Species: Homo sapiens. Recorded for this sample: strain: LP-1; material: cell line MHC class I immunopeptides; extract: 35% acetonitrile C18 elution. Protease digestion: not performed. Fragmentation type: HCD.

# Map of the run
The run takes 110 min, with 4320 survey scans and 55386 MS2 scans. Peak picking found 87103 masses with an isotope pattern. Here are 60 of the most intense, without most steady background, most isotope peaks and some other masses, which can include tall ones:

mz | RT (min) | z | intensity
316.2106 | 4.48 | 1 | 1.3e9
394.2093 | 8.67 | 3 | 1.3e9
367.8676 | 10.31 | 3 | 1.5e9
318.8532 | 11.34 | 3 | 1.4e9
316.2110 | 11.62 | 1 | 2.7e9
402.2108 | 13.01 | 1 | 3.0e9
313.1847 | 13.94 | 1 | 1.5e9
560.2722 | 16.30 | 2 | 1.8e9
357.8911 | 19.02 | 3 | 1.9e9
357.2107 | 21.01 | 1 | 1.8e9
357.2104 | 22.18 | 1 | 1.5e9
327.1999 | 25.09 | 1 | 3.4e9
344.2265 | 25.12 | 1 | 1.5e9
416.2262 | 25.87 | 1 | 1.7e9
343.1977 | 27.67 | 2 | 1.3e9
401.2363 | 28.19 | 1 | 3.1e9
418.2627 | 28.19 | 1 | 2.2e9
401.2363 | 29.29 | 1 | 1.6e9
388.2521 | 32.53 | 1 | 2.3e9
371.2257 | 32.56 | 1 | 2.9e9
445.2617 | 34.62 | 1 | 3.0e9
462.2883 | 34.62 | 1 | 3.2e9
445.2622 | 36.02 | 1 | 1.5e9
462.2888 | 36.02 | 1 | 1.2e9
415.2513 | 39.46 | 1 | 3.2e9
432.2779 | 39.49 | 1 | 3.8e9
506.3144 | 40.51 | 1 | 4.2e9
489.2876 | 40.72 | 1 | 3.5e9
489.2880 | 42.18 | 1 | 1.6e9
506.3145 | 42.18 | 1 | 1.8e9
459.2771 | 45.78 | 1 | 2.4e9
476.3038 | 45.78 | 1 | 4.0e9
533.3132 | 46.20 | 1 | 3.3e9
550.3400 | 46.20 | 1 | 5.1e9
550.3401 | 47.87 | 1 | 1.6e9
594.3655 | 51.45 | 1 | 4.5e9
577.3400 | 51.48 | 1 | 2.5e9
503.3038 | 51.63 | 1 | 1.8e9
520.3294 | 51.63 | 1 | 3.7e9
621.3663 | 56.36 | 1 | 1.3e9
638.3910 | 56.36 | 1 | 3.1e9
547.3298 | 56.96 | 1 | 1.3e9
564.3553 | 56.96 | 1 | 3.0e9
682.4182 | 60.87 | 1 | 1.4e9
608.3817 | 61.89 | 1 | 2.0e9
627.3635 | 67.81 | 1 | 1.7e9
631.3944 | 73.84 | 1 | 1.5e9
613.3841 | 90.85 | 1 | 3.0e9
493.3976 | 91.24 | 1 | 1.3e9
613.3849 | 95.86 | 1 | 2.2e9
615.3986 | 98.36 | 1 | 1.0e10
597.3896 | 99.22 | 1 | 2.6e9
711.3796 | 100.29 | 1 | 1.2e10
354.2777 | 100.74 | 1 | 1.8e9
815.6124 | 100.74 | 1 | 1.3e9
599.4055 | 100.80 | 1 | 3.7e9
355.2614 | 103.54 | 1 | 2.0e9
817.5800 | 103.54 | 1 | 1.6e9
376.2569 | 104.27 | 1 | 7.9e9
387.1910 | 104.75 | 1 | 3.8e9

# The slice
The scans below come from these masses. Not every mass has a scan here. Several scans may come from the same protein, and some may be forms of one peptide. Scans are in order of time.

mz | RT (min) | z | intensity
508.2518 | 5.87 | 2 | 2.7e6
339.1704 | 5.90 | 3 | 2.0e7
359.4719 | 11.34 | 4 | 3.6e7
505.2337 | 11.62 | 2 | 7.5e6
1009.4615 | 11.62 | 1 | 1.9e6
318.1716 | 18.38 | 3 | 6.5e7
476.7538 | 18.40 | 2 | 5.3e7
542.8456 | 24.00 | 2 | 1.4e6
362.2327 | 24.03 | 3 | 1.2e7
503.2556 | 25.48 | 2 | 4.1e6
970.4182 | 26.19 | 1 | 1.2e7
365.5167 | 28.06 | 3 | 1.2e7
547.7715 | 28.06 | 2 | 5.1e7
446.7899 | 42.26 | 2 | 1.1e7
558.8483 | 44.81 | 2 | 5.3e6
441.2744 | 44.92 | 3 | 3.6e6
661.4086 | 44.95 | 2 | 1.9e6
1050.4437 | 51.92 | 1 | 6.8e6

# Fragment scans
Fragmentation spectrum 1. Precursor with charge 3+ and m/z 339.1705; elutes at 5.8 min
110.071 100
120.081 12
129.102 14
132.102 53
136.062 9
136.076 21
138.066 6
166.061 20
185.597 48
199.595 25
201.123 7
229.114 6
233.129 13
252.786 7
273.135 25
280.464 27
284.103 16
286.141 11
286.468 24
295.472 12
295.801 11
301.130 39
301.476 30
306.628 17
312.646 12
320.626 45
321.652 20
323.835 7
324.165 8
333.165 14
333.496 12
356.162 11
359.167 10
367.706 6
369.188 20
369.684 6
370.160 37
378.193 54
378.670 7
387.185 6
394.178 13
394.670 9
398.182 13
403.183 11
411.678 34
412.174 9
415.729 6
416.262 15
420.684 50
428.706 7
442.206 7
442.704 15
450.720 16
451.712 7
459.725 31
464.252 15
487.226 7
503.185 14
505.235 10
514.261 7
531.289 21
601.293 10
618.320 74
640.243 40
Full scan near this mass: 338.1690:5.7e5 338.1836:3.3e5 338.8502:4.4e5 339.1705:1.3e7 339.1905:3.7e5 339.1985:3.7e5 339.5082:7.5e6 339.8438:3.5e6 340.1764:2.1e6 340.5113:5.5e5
Rank 1: PYHSDRQL
Confidence: 99%
Other candidates: nothing close
Ion assignments:
y1	132.102
y3	416.262
y4	531.289
y5	618.320
y6(2+)	378.193
y7(2+)	459.725
b3	398.182
b3(2+)	199.595
b7(2+)	442.704
y4-NH3	514.261
y5-NH3	601.293
y6-H2O(2+)	369.188
y6-NH3(2+)	369.684
y7-H2O(2+)	450.720
b6-NH3(2+)	370.160
a2	233.129
p-H2O(3+)	333.165
p-NH3(3+)	333.496
internal YH-CO	273.135
internal YH	301.130
internal SDR	359.167
internal SDRQ	487.226
internal YHSD	503.185
H immonium	110.071
Y immonium	136.076

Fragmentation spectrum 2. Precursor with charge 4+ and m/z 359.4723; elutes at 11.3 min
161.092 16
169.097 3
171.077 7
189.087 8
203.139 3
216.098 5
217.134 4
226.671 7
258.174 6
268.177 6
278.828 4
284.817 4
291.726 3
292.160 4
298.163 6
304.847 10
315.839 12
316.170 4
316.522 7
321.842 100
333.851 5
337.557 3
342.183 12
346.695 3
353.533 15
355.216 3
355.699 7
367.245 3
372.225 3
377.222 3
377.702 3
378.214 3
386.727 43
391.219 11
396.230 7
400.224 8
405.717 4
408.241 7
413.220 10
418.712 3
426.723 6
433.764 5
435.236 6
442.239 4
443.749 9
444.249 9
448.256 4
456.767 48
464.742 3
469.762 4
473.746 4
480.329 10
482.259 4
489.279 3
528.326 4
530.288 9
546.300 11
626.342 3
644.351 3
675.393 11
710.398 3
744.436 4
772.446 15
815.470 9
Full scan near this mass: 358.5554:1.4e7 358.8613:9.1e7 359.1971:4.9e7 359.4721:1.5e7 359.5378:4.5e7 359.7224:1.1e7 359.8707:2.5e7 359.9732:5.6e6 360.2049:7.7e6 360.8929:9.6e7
Rank 1: KRVLIAAHGNSLR
Confidence: 90%
Other candidates: nothing close
Ion assignments:
y4	489.279
y5	546.300
y6(2+)	342.183
y7(2+)	377.702
y8(2+)	413.220
y9(2+)	469.762
b2-NH3	268.177
b3-NH3	367.245
b4-NH3	480.329
p-NH3(4+)	355.216
Probable co-eluting peptide: STNPFRPQK (3+), giving b2 189.087, y3 372.225, y4 528.326, y5 675.393, y6 772.446

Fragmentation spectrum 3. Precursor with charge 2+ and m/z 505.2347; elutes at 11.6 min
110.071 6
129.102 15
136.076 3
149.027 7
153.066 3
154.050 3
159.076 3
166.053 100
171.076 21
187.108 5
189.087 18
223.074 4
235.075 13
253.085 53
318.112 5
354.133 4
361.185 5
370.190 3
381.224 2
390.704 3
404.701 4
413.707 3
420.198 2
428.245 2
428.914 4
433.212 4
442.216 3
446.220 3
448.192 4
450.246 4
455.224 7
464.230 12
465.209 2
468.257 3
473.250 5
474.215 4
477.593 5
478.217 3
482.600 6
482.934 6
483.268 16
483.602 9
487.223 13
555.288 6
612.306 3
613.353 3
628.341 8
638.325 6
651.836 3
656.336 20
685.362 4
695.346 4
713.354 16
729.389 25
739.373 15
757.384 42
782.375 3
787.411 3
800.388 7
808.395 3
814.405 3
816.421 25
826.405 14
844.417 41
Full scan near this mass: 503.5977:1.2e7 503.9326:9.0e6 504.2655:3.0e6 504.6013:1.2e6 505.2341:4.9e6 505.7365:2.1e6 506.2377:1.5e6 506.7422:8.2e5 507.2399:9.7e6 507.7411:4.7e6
Rank 1: [Gln->pyro-Glu]-QIRSSTTSM[Oxidation]
Confidence: 99%
Other candidates: nothing close
Ion assignments:
y1	166.053
y2	253.085
y3	354.133
b3	381.224
b4	468.257
b5	555.288
b6	656.336
b7	757.384
b8	844.417
y2-CH4SO	189.087
y2-H2O	235.075
y5-CH4SO	478.217
b4-H2O	450.246
b6-H2O	638.325
b7-H2O	739.373
b7-H2O(2+)	370.190
b8-H2O	826.405
b8-H2O(2+)	413.707
a6	628.341
a7	729.389
a8	816.421

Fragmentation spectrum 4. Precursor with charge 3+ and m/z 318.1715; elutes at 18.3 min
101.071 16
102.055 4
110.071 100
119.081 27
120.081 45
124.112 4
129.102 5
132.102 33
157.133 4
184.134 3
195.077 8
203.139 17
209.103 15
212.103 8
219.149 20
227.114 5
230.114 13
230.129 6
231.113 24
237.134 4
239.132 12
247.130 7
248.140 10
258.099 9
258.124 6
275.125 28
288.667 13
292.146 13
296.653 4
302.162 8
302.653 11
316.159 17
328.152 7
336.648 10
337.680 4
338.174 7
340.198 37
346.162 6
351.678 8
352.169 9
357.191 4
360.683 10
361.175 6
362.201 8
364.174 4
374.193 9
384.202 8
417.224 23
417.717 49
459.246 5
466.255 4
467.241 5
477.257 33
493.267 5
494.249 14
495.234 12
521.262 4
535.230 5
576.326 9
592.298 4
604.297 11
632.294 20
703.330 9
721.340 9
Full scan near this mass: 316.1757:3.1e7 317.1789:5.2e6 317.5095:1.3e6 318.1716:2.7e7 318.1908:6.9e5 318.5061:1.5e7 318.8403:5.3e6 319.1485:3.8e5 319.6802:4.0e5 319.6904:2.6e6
Rank 1: TQFVHHAL
Confidence: 99%
Other candidates: nothing close
Ion assignments:
y1	132.102
y2	203.139
y3	340.198
y4	477.257
y4(2+)	239.132
y5	576.326
y5(2+)	288.667
y6(2+)	362.201
b2	230.114
y4-H2O	459.246
y7-NH3(2+)	417.717
b2-H2O	212.103
internal HA	209.103
internal VH	237.134
internal HH-CO	247.130
internal HH	275.125
internal HHA	346.162
internal VHH	374.193
internal FVH	384.202
internal FVHH	521.262
Q immonium	101.071
H immonium	110.071
F immonium	120.081

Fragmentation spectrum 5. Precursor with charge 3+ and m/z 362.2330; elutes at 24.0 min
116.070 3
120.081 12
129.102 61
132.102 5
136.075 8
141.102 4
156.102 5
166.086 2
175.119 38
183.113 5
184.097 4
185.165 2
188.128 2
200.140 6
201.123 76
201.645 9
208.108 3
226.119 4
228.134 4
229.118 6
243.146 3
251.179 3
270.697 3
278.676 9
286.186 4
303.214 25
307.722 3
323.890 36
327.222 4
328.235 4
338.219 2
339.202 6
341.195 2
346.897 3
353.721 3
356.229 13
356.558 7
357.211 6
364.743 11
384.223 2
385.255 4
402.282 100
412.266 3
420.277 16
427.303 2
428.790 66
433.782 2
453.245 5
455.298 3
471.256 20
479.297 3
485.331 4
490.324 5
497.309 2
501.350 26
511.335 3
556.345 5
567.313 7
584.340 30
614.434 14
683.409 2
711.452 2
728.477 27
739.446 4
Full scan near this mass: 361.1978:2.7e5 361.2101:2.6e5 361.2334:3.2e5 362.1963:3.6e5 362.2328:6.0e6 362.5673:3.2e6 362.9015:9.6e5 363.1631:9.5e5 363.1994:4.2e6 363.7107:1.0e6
Rank 1: DIKNLVVKR
Confidence: 99%
Other candidates: nothing close
Ion assignments:
y1	175.119
y2	303.214
y3	402.282
y3(2+)	201.645
y4	501.350
y4(2+)	251.179
y5	614.434
y5(2+)	307.722
y6	728.477
y6(2+)	364.743
y7(2+)	428.790
y8(2+)	485.331
y8(3+)	323.890
b2	229.118
b3	357.211
b4	471.256
b5	584.340
b6	683.409
y2-NH3	286.186
y3-NH3	385.255
y6-NH3	711.452
y7-NH3(2+)	420.277
b3-H2O	339.202
b4-H2O	453.245
b5-NH3	567.313
a2	201.123
a5	556.345
p-H2O(3+)	356.229
p-NH3(3+)	356.558
internal NL-CO	200.140
internal NL	228.134
internal KN	243.146
internal KNLV	455.298

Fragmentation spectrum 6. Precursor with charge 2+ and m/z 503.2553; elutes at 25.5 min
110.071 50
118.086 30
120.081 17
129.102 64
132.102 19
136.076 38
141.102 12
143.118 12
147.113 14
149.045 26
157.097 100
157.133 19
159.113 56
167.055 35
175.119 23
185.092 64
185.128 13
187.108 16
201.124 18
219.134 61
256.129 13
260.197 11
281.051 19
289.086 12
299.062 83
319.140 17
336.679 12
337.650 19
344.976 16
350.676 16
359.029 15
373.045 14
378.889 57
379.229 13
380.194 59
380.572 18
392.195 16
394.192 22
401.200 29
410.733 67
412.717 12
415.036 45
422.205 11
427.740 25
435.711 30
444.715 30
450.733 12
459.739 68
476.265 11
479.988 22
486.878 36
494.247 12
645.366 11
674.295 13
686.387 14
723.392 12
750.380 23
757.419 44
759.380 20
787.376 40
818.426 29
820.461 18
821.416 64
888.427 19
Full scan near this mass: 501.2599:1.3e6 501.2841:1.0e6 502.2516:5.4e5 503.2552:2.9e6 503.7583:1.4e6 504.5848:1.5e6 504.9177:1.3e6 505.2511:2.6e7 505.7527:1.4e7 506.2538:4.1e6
Rank 1: SPADRM[Oxidation]LTV
Confidence: 99%
Other candidates: nothing close
Ion assignments:
y1	118.086
y2	219.134
y6	750.380
y7	821.416
y8(2+)	459.739
b2	185.092
b3	256.129
b6	674.295
b6(2+)	337.650
b7	787.376
b7(2+)	394.192
b8	888.427
b8(2+)	444.715
y2-H2O	201.124
y6-CH4SO	686.387
y7-CH4SO	757.419
y8-CH4SO(2+)	427.740
y8-H2O(2+)	450.733
b8-H2O(2+)	435.711
a2	157.097
a7	759.380
p-H2O(2+)	494.247

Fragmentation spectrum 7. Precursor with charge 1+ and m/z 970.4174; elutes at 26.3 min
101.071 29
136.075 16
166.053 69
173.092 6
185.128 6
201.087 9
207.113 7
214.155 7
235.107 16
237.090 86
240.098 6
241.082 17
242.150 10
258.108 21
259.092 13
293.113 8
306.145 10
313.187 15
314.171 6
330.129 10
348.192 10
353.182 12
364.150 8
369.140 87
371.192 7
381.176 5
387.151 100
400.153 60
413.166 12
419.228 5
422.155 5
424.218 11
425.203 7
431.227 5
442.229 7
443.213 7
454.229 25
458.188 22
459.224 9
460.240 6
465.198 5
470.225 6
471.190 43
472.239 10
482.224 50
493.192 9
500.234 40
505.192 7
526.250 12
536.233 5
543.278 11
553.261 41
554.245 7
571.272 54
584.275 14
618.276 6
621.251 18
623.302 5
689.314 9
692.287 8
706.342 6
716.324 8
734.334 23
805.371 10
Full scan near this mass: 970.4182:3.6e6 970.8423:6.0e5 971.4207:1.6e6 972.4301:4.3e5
Rank 1: EEQIAYAM[Oxidation]
Confidence: 99%
Other candidates: nothing close
Ion assignments:
y1	166.053
y2	237.090
y3	400.153
y4	471.190
y5	584.275
b2	259.092
b3	387.151
b4	500.234
b5	571.272
b6	734.334
b7	805.371
y2-CH4SO	173.092
b4-H2O	482.224
b5-H2O	553.261
b5-NH3	554.245
b6-H2O	716.324
a4	472.239
a5	543.278
a6	706.342
internal IA	185.128
internal AY-CO	207.113
internal QI-CO	214.155
internal AY	235.107
internal EQ-H2O	240.098
internal QI	242.150
internal EQ	258.108
internal AYA	306.145
internal QIA	313.187
internal IAY	348.192
internal EQI-H2O	353.182
internal EQI	371.192
internal IAYA	419.228
internal EQIA	442.229
Q immonium	101.071
Y immonium	136.075

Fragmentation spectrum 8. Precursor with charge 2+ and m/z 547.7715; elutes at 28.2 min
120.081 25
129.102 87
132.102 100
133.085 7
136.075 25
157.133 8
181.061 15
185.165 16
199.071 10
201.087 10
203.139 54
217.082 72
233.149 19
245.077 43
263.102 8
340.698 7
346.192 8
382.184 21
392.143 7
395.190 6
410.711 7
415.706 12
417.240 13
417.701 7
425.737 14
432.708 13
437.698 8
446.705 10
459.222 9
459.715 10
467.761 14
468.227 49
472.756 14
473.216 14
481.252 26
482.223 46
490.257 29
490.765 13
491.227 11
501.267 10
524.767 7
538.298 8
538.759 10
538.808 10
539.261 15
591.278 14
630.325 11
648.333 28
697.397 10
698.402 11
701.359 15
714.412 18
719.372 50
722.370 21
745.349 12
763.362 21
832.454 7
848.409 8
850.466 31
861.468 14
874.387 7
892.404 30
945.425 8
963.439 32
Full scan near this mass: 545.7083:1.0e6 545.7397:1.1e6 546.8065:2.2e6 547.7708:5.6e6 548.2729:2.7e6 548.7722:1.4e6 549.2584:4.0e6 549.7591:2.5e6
Rank 1: DEKKFDEAL
Confidence: 99%
Other candidates: nothing close
Ion assignments:
y1	132.102
y2	203.139
y6	722.370
y7	850.466
y7(2+)	425.737
y8(2+)	490.257
b2	245.077
b4	501.267
b5	648.333
b6	763.362
b6(2+)	382.184
b7	892.404
b7(2+)	446.705
b8	963.439
b8(2+)	482.223
y7-H2O	832.454
y8-H2O(2+)	481.252
b5-H2O	630.325
b6-H2O	745.349
b7-H2O	874.387
b7-H2O(2+)	437.698
b8-H2O	945.425
b8-H2O(2+)	473.216
a2	217.082
p-NH3(2+)	539.261
internal EA	201.087
internal FD	263.102
internal FDE	392.143
F immonium	120.081

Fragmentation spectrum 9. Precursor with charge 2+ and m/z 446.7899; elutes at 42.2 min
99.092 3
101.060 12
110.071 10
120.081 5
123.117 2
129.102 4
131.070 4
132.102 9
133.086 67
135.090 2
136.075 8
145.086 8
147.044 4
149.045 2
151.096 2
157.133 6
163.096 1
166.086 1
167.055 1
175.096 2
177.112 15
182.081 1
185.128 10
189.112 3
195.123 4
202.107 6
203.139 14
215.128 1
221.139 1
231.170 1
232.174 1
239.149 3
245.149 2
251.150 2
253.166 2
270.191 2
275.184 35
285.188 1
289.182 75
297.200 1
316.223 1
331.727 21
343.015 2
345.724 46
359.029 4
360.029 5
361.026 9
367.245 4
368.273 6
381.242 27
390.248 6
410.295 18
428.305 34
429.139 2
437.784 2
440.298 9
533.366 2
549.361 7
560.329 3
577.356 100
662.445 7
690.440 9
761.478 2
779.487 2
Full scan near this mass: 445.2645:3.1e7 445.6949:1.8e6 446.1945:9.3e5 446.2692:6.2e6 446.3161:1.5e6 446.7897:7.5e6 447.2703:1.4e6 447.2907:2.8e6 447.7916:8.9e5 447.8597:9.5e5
Rank 1: IRVAHLAL
Confidence: 99%
Other candidates: nothing close
Ion assignments:
y1	132.102
y2	203.139
y3	316.223
y7	779.487
y7(2+)	390.248
b2	270.191
b4	440.298
b5	577.356
b5(2+)	289.182
b6	690.440
b6(2+)	345.724
b7	761.478
b7(2+)	381.242
y2-H2O	185.128
b2-NH3	253.166
b5-NH3	560.329
a5	549.361
a6	662.445
p-H2O(2+)	437.784
internal HL	251.150
H immonium	110.071

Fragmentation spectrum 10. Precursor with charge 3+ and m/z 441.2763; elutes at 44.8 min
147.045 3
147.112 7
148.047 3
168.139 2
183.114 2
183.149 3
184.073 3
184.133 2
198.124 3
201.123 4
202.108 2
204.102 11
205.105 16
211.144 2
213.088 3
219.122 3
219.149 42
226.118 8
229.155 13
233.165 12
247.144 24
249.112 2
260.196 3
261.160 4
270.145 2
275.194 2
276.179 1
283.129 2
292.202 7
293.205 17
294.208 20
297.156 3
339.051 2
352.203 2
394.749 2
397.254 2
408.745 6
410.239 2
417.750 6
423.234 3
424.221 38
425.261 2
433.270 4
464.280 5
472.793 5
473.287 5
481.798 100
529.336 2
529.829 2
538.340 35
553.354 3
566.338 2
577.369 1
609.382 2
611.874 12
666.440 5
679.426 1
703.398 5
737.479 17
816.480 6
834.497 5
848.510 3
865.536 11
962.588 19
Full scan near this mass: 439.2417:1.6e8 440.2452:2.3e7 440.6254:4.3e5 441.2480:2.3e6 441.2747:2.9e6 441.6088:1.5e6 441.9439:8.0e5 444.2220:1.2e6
Rank 1: VFLPQAIRHLK
Confidence: 99%
Other candidates: nothing close
Ion assignments:
y1	147.112
y2	260.196
y3	397.254
y4	553.354
y5	666.440
y6	737.479
y7	865.536
y7(2+)	433.270
y8	962.588
y8(2+)	481.798
y9(2+)	538.340
y10(2+)	611.874
b2	247.144
y7-NH3	848.510
y8-NH3(2+)	473.287
y9-NH3(2+)	529.829
a2	219.149
internal LP-CO	183.149
internal PQ-CO	198.124
internal LP	211.144
internal PQ	226.118
internal FL-CO	233.165
internal FL	261.160
internal PQA	297.156
internal LPQA	410.239
internal PQAIR	566.338
internal PQAIRH	703.398

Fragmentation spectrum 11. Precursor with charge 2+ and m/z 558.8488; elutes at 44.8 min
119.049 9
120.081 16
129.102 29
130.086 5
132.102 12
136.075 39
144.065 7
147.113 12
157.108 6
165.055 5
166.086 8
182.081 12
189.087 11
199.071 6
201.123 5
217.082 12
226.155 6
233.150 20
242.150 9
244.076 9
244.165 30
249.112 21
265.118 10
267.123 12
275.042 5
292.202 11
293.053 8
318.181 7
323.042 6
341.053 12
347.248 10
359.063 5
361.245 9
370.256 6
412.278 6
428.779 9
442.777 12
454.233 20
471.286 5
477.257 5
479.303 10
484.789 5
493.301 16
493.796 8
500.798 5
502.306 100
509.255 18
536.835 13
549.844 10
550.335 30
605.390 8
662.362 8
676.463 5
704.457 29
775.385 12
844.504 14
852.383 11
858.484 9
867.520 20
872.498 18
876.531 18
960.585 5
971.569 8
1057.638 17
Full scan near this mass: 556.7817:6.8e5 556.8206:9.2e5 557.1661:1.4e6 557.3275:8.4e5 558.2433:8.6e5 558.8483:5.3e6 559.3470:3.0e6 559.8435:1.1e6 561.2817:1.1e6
Rank 1: RVRPLVYTL
Confidence: 99%
Other candidates: nothing close
Ion assignments:
y1	132.102
y2	233.150
y8	960.585
b3	412.278
b6(2+)	361.245
b7(2+)	442.777
b8(2+)	493.301
b5-NH3	605.390
b6-NH3	704.457
b7-NH3	867.520
b8-NH3(2+)	484.789
p-H2O(2+)	549.844
p-NH3(2+)	550.335
Y immonium	136.075

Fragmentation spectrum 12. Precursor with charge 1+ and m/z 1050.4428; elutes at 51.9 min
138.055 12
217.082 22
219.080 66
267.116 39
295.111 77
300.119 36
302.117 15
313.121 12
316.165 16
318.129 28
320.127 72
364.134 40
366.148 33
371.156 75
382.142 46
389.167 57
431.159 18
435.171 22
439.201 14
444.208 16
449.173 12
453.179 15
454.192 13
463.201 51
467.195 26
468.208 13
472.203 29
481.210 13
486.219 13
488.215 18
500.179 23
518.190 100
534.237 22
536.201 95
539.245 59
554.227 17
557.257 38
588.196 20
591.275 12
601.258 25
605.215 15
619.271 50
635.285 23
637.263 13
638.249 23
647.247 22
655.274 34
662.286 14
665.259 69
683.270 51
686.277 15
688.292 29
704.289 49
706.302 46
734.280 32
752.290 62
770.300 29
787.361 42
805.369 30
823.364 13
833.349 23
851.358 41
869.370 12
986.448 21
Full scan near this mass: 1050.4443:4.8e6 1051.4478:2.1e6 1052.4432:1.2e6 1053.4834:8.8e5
Rank 1: SETAM[Oxidation]FSVY
Confidence: 99%
Other candidates: nothing close
Ion assignments:
y5	662.286
b2	217.082
b3	318.129
b4	389.167
b5	536.201
b6	683.270
b7	770.300
b8	869.370
b4-H2O	371.156
b5-CH4SO	472.203
b5-H2O	518.190
b6-CH4SO	619.271
b6-H2O	665.259
b7-CH4SO	706.302
b7-H2O	752.290
b8-CH4SO	805.369
b8-H2O	851.358
a6	655.274
p-CH4SO	986.448
internal TAM[Oxidation]-H2O	302.117
internal TAM[Oxidation]	320.127
internal M[Oxidation]FS-H2O	364.134
internal AM[Oxidation]F	366.148
internal M[Oxidation]FS	382.142
internal ETAM[Oxidation]	449.173
internal AM[Oxidation]FS	453.179
internal TAM[Oxidation]F	467.195
internal M[Oxidation]FSV	481.210

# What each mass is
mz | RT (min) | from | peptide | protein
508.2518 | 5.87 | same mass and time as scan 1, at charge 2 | PYHSDRQL | PSMD2
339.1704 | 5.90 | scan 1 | PYHSDRQL | PSMD2
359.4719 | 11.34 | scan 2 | KRVLIAAHGNSLR | PGAM1 (or a close relative)
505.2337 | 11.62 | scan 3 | [Gln->pyro-Glu]-QIRSSTTSM[Oxidation] | PSMD2
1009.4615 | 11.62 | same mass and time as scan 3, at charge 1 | [Gln->pyro-Glu]-QIRSSTTSM[Oxidation] | PSMD2
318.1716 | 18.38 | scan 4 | TQFVHHAL | RASA1
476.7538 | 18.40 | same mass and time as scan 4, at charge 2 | TQFVHHAL | RASA1
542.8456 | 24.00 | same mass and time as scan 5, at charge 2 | DIKNLVVKR | PFKM
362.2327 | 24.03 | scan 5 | DIKNLVVKR | PFKM
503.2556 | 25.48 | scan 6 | SPADRM[Oxidation]LTV | TUT1
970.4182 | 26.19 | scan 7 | EEQIAYAM[Oxidation] | PSMD4
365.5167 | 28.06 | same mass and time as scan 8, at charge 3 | DEKKFDEAL | PFKM
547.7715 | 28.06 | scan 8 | DEKKFDEAL | PFKM
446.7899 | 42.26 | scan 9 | IRVAHLAL | PSMD4
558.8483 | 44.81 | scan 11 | RVRPLVYTL | TUT1
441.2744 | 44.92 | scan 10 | VFLPQAIRHLK | TUT1
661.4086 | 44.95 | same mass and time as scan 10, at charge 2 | VFLPQAIRHLK | TUT1
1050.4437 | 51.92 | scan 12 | SETAM[Oxidation]FSVY | PPM1G

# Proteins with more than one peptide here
- Scans 1 and 3: 2 peptides of 26S proteasome non-ATPase regulatory subunit 2 (PSMD2, Q13200). These scans cover residues 81-89 and 780-787 of its 908 residues.
- Scans 5 and 8: 2 peptides of ATP-dependent 6-phosphofructokinase, muscle type (PFKM, P08237). These scans cover residues 278-286 and 363-371 of its 780 residues.
- Scans 6, 10 and 11: 3 peptides of Speckle targeted PIP5K1A-regulated poly(A) polymerase (TUT1, Q9H6E5). These scans cover residues 405-413, 837-845 and 864-874 of its 874 residues.
- Scans 7 and 9: 2 peptides of 26S proteasome non-ATPase regulatory subunit 4 (PSMD4, P55036). These scans cover residues 90-97 and 284-291 of its 377 residues.